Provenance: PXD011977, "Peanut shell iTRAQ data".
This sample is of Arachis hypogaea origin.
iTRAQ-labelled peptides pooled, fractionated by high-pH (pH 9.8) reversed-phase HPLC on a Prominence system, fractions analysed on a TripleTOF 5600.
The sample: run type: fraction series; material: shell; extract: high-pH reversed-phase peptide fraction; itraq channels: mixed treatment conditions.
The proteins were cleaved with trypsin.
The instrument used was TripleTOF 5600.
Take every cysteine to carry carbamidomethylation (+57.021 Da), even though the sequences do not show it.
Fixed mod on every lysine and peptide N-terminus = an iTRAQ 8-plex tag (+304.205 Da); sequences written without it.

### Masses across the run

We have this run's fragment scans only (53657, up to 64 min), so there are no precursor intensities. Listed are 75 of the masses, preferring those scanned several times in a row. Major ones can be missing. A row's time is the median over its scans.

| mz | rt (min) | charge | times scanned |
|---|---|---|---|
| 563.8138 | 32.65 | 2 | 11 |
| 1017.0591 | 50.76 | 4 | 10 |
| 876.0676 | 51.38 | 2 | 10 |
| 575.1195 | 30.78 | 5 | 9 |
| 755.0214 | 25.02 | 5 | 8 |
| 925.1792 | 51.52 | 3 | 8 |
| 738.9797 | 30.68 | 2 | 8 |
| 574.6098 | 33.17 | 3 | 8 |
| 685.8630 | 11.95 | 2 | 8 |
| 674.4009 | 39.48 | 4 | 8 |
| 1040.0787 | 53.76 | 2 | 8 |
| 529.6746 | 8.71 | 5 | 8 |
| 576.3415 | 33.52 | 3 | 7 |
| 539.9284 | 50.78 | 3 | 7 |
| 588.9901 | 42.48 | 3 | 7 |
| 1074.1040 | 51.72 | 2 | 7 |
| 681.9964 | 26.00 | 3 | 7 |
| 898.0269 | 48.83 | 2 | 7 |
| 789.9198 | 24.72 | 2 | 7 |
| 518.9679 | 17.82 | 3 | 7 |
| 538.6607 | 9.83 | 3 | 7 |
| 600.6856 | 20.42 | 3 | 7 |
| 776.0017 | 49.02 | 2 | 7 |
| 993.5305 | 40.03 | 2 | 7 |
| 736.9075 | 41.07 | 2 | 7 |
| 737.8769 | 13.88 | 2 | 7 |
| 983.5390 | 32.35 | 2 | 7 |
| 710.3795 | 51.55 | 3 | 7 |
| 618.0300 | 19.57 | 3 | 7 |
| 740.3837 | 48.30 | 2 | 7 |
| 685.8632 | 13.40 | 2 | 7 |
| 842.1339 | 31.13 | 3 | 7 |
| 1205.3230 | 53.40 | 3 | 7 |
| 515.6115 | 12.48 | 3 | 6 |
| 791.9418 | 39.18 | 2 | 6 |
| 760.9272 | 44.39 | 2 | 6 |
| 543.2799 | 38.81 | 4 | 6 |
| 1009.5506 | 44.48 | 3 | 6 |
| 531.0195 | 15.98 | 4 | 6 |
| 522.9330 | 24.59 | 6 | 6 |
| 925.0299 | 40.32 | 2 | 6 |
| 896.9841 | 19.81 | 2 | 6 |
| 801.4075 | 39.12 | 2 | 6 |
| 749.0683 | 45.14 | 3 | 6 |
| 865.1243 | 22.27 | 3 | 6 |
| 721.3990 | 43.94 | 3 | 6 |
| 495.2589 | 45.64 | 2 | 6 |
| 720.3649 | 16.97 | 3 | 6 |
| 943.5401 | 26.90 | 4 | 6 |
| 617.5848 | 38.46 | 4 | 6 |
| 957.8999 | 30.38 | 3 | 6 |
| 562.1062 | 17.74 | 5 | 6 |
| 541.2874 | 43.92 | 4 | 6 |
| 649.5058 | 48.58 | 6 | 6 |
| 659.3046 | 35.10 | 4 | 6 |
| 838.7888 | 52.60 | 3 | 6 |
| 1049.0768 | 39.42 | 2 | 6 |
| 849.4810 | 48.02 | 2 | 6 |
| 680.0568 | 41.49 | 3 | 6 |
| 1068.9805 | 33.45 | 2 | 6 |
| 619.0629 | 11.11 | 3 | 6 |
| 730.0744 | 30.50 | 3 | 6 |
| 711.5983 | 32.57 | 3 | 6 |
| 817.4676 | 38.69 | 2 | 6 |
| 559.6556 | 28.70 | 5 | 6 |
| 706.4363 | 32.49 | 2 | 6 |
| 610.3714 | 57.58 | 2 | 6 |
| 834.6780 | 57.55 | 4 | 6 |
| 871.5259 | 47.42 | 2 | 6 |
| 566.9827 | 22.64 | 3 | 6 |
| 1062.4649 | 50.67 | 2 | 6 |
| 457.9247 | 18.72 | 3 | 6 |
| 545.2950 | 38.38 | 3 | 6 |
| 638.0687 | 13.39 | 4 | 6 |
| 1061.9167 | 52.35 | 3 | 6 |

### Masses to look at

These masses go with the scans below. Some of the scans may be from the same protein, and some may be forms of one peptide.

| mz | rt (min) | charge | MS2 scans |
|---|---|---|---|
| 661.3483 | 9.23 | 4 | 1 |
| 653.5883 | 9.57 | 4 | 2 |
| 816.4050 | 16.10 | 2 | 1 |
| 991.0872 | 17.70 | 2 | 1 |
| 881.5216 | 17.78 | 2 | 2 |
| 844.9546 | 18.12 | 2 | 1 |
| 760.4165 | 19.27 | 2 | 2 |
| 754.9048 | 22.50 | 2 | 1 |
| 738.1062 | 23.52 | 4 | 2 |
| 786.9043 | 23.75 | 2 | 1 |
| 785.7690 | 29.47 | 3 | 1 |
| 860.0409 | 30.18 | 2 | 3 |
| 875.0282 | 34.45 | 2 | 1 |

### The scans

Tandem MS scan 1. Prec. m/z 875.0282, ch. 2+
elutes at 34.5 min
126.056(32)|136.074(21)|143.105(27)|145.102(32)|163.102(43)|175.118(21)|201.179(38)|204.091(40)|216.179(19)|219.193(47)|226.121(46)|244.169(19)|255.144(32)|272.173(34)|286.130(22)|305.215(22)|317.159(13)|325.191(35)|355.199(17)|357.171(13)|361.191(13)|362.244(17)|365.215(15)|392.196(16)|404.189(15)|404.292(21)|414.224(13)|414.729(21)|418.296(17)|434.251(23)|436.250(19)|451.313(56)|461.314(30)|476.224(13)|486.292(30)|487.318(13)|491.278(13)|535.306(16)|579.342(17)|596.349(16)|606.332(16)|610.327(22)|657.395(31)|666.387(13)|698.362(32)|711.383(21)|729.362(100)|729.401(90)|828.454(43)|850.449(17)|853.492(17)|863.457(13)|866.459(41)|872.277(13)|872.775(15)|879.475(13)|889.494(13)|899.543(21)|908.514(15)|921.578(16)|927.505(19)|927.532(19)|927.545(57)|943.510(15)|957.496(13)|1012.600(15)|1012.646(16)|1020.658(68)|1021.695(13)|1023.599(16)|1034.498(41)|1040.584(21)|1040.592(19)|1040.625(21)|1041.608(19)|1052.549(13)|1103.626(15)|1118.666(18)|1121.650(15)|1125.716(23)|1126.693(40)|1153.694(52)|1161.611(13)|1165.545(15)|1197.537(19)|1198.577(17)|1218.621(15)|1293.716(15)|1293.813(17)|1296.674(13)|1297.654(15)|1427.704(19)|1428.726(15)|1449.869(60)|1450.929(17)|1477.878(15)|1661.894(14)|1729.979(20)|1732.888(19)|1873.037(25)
Matches: no reliable match

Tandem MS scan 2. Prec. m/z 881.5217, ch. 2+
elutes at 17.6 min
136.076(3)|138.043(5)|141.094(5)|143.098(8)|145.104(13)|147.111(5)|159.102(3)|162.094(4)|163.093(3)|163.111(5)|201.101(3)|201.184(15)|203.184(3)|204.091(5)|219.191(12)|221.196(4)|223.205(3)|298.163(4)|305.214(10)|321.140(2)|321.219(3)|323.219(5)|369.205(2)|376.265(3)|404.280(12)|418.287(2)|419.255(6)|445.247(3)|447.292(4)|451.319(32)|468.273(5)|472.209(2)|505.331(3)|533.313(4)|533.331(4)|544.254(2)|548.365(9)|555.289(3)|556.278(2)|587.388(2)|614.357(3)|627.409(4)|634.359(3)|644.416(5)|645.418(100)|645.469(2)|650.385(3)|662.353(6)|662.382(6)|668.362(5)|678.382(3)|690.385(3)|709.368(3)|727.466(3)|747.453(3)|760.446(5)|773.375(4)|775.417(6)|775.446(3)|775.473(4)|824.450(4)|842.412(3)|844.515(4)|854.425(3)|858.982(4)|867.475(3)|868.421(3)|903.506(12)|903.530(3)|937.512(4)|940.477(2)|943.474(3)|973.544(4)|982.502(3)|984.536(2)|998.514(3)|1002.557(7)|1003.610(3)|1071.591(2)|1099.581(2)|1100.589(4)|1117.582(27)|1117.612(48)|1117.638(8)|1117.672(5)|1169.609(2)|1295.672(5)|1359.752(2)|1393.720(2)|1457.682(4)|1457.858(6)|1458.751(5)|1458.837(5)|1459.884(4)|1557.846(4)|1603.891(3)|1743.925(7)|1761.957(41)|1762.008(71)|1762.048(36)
Matches: {"VEEIQVDPPK": 0.99}
Source protein: Enoyl reductase (ER) domain-containing protein (Ahy_B03g067562, A0A445A7D5)
Annotation:
m/z 305.214: tag ion
m/z 404.280: b1
m/z 451.319: y1
m/z 505.331: a2
m/z 533.331: b2
m/z 548.365: y2
m/z 627.409: y3-H2O
m/z 634.359: a3
m/z 645.418: y3
m/z 747.453: a4
m/z 760.446: y4
m/z 775.446: b4
m/z 903.506: b5
m/z 1099.581: b7-H2O
m/z 1100.589: b7-NH3
m/z 1117.612: b7
m/z 1762.008: prec

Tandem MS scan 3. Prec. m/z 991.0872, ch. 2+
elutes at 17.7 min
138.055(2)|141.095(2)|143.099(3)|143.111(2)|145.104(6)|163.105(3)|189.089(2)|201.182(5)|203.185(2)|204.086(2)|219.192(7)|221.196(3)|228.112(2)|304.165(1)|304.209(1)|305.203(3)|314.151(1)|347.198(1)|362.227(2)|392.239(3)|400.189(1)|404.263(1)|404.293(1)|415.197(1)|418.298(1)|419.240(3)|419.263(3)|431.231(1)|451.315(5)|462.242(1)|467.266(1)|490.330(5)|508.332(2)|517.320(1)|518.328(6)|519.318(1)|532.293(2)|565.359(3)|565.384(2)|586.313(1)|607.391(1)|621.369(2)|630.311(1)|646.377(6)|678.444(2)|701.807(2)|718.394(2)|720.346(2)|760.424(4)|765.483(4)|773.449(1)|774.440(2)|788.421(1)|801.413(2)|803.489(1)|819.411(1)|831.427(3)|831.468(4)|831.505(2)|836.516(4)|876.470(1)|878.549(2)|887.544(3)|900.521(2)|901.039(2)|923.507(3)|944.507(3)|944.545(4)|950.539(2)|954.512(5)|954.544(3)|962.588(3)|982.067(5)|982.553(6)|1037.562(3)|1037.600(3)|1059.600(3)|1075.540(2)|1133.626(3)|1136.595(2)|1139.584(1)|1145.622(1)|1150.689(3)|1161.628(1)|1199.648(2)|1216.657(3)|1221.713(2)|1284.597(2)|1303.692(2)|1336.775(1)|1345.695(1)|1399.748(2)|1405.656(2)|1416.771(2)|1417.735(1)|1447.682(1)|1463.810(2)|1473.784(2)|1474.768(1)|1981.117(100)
Matches: {"NVQNALNSASLGGK": 0.99}
Source protein: glucan endo-1,3-beta-D-glucosidase (Ahy_A07g036300, A0A445CFT6)
Annotation:
m/z 419.263: b1
m/z 451.315: y1
m/z 490.330: a2
m/z 508.332: y2
m/z 518.328: b2
m/z 565.359: y3
m/z 646.377: b3
m/z 678.444: y4
m/z 760.424: b4
m/z 765.483: y5
m/z 831.468: b5
m/z 836.516: y6
m/z 944.545: b6
m/z 982.067: prec-H2O++
m/z 982.553: prec-NH3++
m/z 1037.600: y8
m/z 1133.626: y9-NH3
m/z 1145.622: b8
m/z 1150.689: y9
m/z 1199.648: b9-NH3
m/z 1216.657: b9
m/z 1221.713: y10
m/z 1303.692: b10
m/z 1399.748: b11-NH3
m/z 1416.771: b11
m/z 1463.810: y12
m/z 1473.784: b12
m/z 1981.117: prec

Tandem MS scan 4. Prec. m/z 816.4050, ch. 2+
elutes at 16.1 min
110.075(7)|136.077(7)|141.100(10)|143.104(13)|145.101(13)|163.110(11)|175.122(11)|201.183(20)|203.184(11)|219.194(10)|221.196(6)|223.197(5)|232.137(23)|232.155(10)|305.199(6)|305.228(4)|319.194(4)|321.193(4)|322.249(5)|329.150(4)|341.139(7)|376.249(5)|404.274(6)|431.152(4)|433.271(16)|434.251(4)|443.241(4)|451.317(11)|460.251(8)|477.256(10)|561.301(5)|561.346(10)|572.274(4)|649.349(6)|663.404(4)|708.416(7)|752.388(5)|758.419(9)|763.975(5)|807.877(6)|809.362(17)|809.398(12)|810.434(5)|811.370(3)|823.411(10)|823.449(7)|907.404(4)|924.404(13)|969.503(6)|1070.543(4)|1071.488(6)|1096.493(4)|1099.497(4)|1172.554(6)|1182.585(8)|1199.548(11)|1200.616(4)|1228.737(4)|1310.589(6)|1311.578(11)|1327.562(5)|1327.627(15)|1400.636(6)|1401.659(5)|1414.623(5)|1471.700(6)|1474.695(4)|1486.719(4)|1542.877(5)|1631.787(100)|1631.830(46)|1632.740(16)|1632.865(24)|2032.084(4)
Matches: {"QQFDGYELDGR": 0.99}
Source protein: RRM domain-containing protein (Ahy_A02g005501, A0A445E6X1)
Annotation:
m/z 136.077: imm Y
m/z 175.122: y1
m/z 232.137: y2
m/z 433.271: b1
m/z 460.251: y4
m/z 572.274: y5-NH3
m/z 807.877: prec-NH3++
m/z 823.411: b4
m/z 924.404: y8
m/z 1071.488: y9
m/z 1172.554: b7
m/z 1199.548: y10
m/z 1400.636: b9
m/z 1631.787: prec

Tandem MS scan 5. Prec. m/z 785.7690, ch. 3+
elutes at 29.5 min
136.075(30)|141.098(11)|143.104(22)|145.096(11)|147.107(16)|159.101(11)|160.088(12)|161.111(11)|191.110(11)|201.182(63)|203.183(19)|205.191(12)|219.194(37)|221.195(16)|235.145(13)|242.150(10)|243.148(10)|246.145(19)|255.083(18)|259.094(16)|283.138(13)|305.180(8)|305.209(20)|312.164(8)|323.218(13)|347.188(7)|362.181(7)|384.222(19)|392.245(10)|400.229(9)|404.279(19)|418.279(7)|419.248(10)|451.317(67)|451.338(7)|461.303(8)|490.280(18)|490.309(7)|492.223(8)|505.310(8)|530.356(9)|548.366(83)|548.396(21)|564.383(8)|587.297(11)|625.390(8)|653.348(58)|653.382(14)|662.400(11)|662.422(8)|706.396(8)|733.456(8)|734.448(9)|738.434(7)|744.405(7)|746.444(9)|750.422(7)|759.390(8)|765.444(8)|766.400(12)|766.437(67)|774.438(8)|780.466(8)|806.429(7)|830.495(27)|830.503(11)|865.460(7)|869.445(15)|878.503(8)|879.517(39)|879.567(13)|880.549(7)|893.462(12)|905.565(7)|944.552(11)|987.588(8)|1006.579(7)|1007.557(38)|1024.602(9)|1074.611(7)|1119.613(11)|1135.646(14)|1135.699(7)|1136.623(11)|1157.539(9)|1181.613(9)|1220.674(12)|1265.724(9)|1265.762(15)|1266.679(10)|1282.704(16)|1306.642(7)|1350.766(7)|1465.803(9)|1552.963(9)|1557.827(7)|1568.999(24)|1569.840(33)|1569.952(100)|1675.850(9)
Matches: {"NAYILQQFENPANPK": 0.99}
Source protein: Cysteine synthase (Ahy_A09g044323, A0A445BK32)
Annotation:
m/z 136.075: imm Y
m/z 283.138: internal-NPA
m/z 419.248: b1
m/z 451.317: y1
m/z 530.356: y2-H2O
m/z 548.366: y2
m/z 653.348: b3
m/z 662.422: y3
m/z 733.456: y4
m/z 766.437: b4
m/z 830.503: y5
m/z 879.517: b5
m/z 944.552: y6
m/z 1135.646: b7
m/z 1220.674: y8
m/z 1282.704: b8
m/z 1675.850: b12-H2O

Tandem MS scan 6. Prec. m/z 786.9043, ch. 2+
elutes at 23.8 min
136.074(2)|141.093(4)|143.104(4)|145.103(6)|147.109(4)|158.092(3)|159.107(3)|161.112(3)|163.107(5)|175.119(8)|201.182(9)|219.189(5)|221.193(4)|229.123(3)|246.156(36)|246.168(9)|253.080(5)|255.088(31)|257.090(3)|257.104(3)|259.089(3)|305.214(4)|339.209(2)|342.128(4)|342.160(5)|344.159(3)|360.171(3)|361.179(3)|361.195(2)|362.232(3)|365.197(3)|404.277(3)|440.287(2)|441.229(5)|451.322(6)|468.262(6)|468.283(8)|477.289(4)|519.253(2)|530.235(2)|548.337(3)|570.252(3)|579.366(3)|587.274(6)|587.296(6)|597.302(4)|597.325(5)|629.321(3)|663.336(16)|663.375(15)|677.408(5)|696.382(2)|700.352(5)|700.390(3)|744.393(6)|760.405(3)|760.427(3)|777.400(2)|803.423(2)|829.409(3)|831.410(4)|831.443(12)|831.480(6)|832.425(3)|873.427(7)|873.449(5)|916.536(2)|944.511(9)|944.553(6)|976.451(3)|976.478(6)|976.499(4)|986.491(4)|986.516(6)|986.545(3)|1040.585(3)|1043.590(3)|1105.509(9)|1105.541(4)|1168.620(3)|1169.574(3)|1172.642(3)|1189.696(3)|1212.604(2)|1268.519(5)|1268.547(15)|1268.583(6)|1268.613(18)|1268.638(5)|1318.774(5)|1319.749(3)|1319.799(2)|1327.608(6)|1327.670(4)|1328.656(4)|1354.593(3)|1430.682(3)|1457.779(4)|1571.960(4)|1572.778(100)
Matches: {"YEFELPEDAR": 0.99}
Source protein: Clustered mitochondria protein homolog (Ahy_A08g040321, A0A445BZL8)
Annotation:
m/z 136.074: imm Y
m/z 158.092: y1-NH3
m/z 175.119: y1
m/z 246.156: y2
m/z 305.214: tag ion
m/z 342.128: internal-PED
m/z 344.159: y3-NH3
m/z 361.179: y3
m/z 440.287: a1
m/z 468.283: b1
m/z 570.252: y5-NH3
m/z 587.274: y5
m/z 597.325: b2
m/z 700.352: y6
m/z 744.393: b3
m/z 829.409: y7
m/z 873.427: b4
m/z 976.478: y8
m/z 986.516: b5
m/z 1105.509: y9
m/z 1212.604: b7
m/z 1572.778: prec

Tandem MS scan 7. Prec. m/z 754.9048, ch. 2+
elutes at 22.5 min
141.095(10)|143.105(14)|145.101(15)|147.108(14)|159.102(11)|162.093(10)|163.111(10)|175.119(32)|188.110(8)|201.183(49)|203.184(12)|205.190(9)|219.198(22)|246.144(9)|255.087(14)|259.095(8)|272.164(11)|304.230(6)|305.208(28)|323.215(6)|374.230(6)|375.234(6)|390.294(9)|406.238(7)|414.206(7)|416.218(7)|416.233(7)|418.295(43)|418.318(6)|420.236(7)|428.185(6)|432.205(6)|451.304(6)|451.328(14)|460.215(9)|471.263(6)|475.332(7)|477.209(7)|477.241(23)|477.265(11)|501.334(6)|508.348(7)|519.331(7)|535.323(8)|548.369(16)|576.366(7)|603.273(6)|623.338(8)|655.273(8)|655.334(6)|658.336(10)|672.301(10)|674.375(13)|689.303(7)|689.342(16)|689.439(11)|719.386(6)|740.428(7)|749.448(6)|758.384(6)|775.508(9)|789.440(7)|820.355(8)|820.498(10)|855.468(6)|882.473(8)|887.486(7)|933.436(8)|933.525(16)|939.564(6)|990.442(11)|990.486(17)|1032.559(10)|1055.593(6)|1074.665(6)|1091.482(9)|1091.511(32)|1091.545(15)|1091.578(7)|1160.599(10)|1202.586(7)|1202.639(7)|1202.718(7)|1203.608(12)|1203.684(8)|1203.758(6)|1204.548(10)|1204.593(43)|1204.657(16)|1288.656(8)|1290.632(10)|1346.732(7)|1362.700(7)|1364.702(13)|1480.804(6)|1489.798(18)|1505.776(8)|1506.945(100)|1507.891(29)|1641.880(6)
Matches: {"LTGLMPDNTSR": 0.99}
Source protein: Enoyl reductase (ER) domain-containing protein (Ahy_B03g067562, A0A445A7D5)
Annotation:
m/z 175.119: y1
m/z 390.294: a1
m/z 418.295: b1
m/z 460.215: y4-NH3
m/z 477.241: y4
m/z 501.334: b2-H2O
m/z 548.369: a3
m/z 576.366: b3
m/z 672.301: y6-NH3
m/z 689.439: b4
m/z 820.355: y7
m/z 820.498: b5
m/z 933.436: y8
m/z 990.486: y9
m/z 1032.559: b7
m/z 1091.511: y10

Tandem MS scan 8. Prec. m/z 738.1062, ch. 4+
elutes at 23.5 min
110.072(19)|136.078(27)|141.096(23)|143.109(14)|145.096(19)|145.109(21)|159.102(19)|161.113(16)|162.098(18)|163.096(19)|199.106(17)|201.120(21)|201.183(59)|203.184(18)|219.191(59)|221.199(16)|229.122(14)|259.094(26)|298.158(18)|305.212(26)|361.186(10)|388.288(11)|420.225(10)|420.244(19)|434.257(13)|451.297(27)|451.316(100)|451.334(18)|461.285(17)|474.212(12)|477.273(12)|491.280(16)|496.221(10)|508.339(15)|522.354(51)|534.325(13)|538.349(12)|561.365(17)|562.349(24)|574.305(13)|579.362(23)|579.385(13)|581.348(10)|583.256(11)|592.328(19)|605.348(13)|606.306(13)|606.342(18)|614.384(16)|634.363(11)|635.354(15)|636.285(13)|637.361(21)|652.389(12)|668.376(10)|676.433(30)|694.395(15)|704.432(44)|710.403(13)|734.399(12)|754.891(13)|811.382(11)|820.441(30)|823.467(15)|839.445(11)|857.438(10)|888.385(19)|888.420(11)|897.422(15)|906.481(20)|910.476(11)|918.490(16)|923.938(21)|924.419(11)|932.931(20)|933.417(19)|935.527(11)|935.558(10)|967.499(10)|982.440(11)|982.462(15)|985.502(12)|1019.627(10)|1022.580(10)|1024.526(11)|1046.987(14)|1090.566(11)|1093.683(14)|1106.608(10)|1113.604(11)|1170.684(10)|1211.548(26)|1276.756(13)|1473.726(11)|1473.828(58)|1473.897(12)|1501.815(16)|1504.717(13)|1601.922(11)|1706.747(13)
Matches: {"DATIDFEDVGHSDSAVEM(+15.99)MQK": 0.65, "DATIDFEDVGHSDSAVEMM(+15.99)QK": 0.35}
Too few site-determining ions to place the modification firmly.
Source protein: Cytochrome b5 heme-binding domain-containing protein (Ahy_A02g009698, A0A445EHT4)
Annotation, assuming the first:
m/z 110.072: imm H
m/z 305.212: tag ion
m/z 420.244: b1
m/z 451.316: y1
m/z 491.280: b2
m/z 561.365: y2-H2O
m/z 562.349: y2-NH3
m/z 574.305: b3-H2O
m/z 579.385: y2
m/z 592.328: b3
m/z 710.403: y3
m/z 811.382: y12-H2O++
m/z 820.441: b5
m/z 839.445: y4-H2O
m/z 857.438: y4
m/z 888.420: b14-H2O++
m/z 897.422: b14++
m/z 923.938: b15-H2O++
m/z 932.931: b15++
m/z 967.499: b6
m/z 982.462: b16++
m/z 1046.987: b17++
m/z 1504.717: b11

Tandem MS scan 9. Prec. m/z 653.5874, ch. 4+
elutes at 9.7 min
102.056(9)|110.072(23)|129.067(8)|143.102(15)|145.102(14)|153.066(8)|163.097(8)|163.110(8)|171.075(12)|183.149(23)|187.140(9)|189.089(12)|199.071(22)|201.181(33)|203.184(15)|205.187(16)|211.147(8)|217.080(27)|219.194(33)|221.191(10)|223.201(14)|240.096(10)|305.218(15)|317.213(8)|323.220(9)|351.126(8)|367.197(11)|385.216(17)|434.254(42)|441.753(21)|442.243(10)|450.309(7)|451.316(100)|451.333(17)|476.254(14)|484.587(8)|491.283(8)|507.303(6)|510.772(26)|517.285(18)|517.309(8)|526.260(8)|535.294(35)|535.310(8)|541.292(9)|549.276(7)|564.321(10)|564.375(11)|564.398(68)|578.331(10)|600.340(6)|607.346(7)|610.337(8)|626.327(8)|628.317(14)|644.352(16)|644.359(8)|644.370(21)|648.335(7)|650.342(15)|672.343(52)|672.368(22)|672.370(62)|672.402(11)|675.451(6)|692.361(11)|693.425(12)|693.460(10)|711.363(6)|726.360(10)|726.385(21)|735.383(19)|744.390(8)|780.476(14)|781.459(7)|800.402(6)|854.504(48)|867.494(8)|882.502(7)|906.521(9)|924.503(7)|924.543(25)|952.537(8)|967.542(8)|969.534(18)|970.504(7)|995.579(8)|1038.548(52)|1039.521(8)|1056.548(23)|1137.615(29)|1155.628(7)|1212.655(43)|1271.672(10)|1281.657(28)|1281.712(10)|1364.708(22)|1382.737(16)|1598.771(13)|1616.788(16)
Matches: {"ETHPISSVGSTSEAGSSELK": 0.99}
Source protein: AP-4 complex subunit epsilon (Ahy_Scaffold1g107287, A0A444WV44)
Annotation:
m/z 102.056: imm E
m/z 110.072: imm H
m/z 129.067: internal-AG
m/z 199.071: internal-SE-H2O
m/z 217.080: internal-SE
m/z 385.216: b4++
m/z 434.254: b1
m/z 441.753: b5++
m/z 451.316: y1
m/z 476.254: b6-H2O++
m/z 507.303: a2
m/z 517.285: b2-H2O
m/z 535.310: b2
m/z 564.398: y2
m/z 644.370: a3
m/z 648.335: y10-NH3++
m/z 650.342: b10++
m/z 672.368: b3
m/z 735.383: b12-H2O++
m/z 744.390: b12++
m/z 780.476: y4
m/z 854.504: a5
m/z 867.494: y5
m/z 882.502: b5
m/z 906.521: y6-H2O
m/z 924.543: y6
m/z 969.534: b6
m/z 970.504: y17++
m/z 995.579: y7
m/z 1038.548: b7-H2O
m/z 1056.548: b7
m/z 1137.615: b8-H2O
m/z 1155.628: b8
m/z 1212.655: b9
m/z 1281.657: b10-H2O
m/z 1382.737: b11-H2O
m/z 1598.771: b13-H2O
m/z 1616.788: b13

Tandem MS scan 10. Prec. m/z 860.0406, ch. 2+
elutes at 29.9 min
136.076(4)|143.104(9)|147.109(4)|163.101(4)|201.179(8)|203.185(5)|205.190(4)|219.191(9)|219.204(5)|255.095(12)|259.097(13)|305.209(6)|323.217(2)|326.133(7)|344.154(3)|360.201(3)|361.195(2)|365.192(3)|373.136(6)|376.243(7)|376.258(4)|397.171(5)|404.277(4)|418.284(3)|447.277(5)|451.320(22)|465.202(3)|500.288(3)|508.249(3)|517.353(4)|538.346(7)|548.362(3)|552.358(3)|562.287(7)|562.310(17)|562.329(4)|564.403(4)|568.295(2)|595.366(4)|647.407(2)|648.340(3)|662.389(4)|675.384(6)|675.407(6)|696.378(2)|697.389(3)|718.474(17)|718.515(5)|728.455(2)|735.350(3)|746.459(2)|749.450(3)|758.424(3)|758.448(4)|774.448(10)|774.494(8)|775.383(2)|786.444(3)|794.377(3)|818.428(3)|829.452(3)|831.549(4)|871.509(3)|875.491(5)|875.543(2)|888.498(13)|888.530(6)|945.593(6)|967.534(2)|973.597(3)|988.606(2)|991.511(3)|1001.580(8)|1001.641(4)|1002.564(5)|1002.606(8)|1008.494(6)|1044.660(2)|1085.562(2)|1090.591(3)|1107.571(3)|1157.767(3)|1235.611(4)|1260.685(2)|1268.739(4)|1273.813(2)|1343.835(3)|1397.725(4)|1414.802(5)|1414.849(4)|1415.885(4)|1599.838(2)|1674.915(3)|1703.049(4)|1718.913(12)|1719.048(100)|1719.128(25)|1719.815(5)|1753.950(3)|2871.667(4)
Matches: {"AADLVNLPGIK": 0.99}
Source protein: Replication factor C subunit 1 (Ahy_A03g015730, A0A445E1D9)
Annotation:
m/z 305.209: tag ion
m/z 376.243: b1
m/z 447.277: b2
m/z 451.320: y1
m/z 562.310: b3
m/z 564.403: y2
m/z 675.407: b4
m/z 718.474: y4
m/z 774.448: b5
m/z 831.549: y5
m/z 888.498: b6
m/z 945.593: y6
m/z 1001.580: b7
m/z 1044.660: y7
m/z 1157.767: y8
m/z 1268.739: b10
m/z 1343.835: y10
m/z 1719.048: prec

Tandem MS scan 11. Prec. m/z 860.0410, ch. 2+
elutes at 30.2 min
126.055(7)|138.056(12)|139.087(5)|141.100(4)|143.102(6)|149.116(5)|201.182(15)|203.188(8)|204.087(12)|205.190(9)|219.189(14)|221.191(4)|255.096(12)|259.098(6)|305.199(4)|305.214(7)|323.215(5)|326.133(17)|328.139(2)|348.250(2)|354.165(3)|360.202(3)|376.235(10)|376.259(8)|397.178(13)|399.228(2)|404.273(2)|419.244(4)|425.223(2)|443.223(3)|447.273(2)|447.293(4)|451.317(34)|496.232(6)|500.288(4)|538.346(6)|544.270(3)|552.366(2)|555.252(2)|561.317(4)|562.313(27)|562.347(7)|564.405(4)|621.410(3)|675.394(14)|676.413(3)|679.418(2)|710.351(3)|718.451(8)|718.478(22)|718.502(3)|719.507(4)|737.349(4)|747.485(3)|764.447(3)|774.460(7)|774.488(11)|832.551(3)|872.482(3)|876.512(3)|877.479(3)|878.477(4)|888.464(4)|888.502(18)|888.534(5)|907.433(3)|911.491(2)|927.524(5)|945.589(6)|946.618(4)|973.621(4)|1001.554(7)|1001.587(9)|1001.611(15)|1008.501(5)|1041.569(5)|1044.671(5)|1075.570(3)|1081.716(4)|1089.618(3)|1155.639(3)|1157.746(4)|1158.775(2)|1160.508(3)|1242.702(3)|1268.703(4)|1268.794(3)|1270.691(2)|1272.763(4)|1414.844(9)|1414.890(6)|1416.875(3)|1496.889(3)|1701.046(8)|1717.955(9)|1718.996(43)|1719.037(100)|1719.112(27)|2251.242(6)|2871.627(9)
Same precursor as scan 10 and at about the same time. Recurring here: scan 10's b6, b7, y1, y2, y4, y6, y7 and y8.
Matches: {"AADLVNLPGIK": 0.99}
Source protein: Replication factor C subunit 1 (Ahy_A03g015730, A0A445E1D9)
Annotation:
m/z 305.214: tag ion
m/z 348.250: a1
m/z 447.293: b2
m/z 451.317: y1
m/z 562.313: b3
m/z 564.405: y2
m/z 621.410: y3
m/z 675.394: b4
m/z 718.478: y4
m/z 774.460: b5
m/z 888.502: b6
m/z 945.589: y6
m/z 1001.587: b7
m/z 1044.671: y7
m/z 1155.639: b9
m/z 1157.746: y8
m/z 1272.763: y9

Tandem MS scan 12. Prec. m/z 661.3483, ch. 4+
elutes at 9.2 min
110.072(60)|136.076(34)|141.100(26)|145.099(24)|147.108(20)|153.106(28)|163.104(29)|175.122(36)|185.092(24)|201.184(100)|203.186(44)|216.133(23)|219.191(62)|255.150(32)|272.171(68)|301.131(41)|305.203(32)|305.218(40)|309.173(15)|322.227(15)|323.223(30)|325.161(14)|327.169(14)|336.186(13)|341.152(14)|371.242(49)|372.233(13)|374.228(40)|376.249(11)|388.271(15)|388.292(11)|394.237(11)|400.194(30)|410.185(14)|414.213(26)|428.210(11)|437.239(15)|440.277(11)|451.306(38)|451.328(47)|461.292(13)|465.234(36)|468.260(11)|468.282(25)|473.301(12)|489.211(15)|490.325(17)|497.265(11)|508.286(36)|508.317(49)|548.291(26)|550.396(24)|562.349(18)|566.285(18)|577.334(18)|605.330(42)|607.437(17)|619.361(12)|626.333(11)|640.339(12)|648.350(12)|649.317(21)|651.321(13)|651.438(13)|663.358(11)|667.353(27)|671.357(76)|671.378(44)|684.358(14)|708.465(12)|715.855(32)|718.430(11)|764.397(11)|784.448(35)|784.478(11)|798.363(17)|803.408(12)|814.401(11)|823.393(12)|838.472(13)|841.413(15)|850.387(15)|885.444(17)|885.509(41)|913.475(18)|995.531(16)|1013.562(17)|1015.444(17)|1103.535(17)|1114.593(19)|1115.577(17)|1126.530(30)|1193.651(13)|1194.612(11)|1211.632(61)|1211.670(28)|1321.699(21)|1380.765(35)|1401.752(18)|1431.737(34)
Matches: {"CTTNCGKPTQTLYHVPR picked at isotope +1": 0.80, "CTTN(+0.98)CGKPTQTLYHVPR": 0.20}
Deamidation and a 13C precursor both add about 1 Da.
Source protein: Beta-galactosidase (Ahy_B03g068786, A0A445AAT1)
Annotation, assuming the first:
m/z 110.072: imm H
m/z 136.076: imm Y
m/z 175.122: y1
m/z 255.150: y2-NH3
m/z 272.171: y2
m/z 327.169: internal-PTQ
m/z 336.186: y5++
m/z 371.242: y3
m/z 414.213: internal-LYH
m/z 566.285: b2
m/z 649.317: b3-H2O
m/z 671.357: y5
m/z 764.397: b8++
m/z 784.448: y6
m/z 885.509: y7
m/z 995.531: y8-H2O
m/z 1013.562: y8
m/z 1114.593: y9
m/z 1193.651: y10-H2O
m/z 1194.612: y10-NH3
m/z 1211.670: y10

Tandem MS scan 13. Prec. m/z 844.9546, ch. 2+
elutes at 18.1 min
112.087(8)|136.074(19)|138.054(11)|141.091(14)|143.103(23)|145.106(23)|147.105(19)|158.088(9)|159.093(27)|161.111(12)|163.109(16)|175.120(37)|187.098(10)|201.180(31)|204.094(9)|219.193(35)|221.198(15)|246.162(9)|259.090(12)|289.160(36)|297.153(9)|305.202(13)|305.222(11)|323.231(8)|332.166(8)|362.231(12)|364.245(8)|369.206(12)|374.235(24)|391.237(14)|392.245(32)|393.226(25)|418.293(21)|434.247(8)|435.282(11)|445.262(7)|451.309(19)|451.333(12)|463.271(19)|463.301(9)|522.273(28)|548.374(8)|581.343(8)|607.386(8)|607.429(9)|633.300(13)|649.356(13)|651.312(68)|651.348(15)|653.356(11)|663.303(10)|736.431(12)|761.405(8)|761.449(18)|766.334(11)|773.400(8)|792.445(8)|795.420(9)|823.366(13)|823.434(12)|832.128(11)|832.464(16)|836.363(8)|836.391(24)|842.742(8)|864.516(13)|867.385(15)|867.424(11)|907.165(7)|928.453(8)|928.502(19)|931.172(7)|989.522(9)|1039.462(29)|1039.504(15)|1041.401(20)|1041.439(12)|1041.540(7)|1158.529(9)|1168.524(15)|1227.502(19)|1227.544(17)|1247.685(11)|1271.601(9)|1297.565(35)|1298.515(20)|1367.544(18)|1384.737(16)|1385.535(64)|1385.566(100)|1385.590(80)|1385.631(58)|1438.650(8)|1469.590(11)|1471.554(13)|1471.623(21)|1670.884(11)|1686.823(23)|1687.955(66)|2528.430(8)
Matches: unknown

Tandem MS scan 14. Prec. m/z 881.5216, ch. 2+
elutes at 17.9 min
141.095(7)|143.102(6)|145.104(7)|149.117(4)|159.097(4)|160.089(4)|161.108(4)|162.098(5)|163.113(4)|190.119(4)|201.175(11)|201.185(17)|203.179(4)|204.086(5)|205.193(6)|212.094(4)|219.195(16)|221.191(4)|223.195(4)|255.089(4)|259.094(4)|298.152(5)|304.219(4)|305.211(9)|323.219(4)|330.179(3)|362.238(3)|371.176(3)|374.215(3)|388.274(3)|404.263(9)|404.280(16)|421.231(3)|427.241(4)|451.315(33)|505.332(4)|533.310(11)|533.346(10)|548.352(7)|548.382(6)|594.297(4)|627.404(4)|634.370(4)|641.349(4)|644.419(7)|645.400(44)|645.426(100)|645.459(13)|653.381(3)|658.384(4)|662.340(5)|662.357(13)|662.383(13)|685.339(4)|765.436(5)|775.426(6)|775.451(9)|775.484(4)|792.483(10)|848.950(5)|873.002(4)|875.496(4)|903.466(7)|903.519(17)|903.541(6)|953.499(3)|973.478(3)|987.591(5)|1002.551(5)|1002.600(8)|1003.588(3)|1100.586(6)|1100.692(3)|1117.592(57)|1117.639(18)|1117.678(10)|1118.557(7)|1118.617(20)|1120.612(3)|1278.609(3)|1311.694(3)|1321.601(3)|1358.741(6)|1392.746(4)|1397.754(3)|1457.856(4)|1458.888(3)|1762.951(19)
The same precursor as scan 2 and at about the same time. The peaks in common include that scan's b1, b4, b5, b7, y1 and y3.
Matches: {"VEEIQVDPPK": 0.99}
Source protein: Enoyl reductase (ER) domain-containing protein (Ahy_B03g067562, A0A445A7D5)
Annotation:
m/z 305.211: tag ion
m/z 404.280: b1
m/z 451.315: y1
m/z 505.332: a2
m/z 548.382: y2
m/z 634.370: a3
m/z 645.426: y3
m/z 662.357: b3
m/z 775.451: b4
m/z 873.002: prec-NH3++
m/z 903.519: b5
m/z 987.591: y6
m/z 1100.586: b7-NH3
m/z 1117.592: b7
m/z 1311.694: b9
m/z 1358.741: y9

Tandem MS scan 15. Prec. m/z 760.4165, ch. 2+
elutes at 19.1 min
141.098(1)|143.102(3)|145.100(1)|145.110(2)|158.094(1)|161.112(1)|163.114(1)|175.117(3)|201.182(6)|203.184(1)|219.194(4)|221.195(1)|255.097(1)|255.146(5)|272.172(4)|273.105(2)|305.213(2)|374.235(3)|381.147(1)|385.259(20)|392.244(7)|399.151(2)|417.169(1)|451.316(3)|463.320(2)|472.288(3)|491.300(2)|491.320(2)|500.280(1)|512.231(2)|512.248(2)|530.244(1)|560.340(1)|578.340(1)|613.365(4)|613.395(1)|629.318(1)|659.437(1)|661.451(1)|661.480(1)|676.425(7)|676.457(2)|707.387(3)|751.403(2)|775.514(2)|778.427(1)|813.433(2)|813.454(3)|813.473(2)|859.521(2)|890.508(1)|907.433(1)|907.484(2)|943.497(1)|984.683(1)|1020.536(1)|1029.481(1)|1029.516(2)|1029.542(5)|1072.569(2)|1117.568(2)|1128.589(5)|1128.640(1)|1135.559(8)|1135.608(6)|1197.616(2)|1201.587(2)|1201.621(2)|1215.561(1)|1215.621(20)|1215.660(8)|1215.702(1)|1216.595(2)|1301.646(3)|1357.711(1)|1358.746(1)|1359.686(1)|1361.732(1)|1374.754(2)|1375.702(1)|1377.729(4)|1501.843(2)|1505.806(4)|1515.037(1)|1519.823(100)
Matches: {"SVSEAELDLPR": 0.99}
Source protein: VHS domain-containing protein (Ahy_A05g024876, A0A445D6X5)
Annotation:
m/z 158.094: y1-NH3
m/z 175.117: y1
m/z 255.146: y2-NH3
m/z 272.172: y2
m/z 305.213: tag ion
m/z 385.259: y3
m/z 392.244: b1
m/z 463.320: a2
m/z 491.320: b2
m/z 500.280: y4
m/z 560.340: b3-H2O
m/z 578.340: b3
m/z 613.365: y5
m/z 707.387: b4
m/z 751.403: prec-H2O++
m/z 778.427: b5
m/z 813.454: y7
m/z 907.484: b6
m/z 1020.536: b7
m/z 1029.516: y9
m/z 1117.568: b8-H2O
m/z 1128.589: y10
m/z 1135.559: b8
m/z 1519.823: prec

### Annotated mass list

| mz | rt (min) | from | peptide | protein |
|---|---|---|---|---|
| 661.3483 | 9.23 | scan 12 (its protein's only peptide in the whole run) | CTTNCGKPTQTLYHVPR picked at isotope +1 (uncertain) | Beta-galactosidase (A0A445AAT1) (rests on one peptide) |
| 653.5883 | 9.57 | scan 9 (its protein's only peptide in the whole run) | ETHPISSVGSTSEAGSSELK | AP-4 complex subunit epsilon (A0A444WV44) (rests on one peptide) |
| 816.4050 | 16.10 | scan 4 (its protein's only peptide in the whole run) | QQFDGYELDGR | RRM domain-containing protein (A0A445E6X1) (rests on one peptide) |
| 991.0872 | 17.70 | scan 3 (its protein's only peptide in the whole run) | NVQNALNSASLGGK | glucan endo-1,3-beta-D-glucosidase (A0A445CFT6) (rests on one peptide) |
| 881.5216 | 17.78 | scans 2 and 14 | VEEIQVDPPK | Enoyl reductase (ER) domain-containing protein (A0A445A7D5) |
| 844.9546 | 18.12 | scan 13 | no label | - |
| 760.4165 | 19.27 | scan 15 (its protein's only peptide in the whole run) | SVSEAELDLPR | VHS domain-containing protein (A0A445D6X5) (rests on one peptide) |
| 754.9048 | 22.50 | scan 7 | LTGLMPDNTSR | Enoyl reductase (ER) domain-containing protein (A0A445A7D5) |
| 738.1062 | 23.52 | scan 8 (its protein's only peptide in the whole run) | DATIDFEDVGHSDSAVEM(+15.99)MQK (site uncertain) | Cytochrome b5 heme-binding domain-containing protein (A0A445EHT4) (rests on one peptide) |
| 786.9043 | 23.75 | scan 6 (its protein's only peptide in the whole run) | YEFELPEDAR | Clustered mitochondria protein homolog (A0A445BZL8) (rests on one peptide) |
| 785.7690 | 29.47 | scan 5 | NAYILQQFENPANPK | Cysteine synthase (A0A445BK32) |
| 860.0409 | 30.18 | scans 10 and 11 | AADLVNLPGIK | Replication factor C subunit 1 (A0A445E1D9) |
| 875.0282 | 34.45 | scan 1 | no label | - |

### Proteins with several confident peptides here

- Scans 2, 7 and 14: 2 peptides of Enoyl reductase (ER) domain-containing protein (Ahy_B03g067562, A0A445A7D5). These scans cover residues 38-47 and 134-144 of its 389 residues.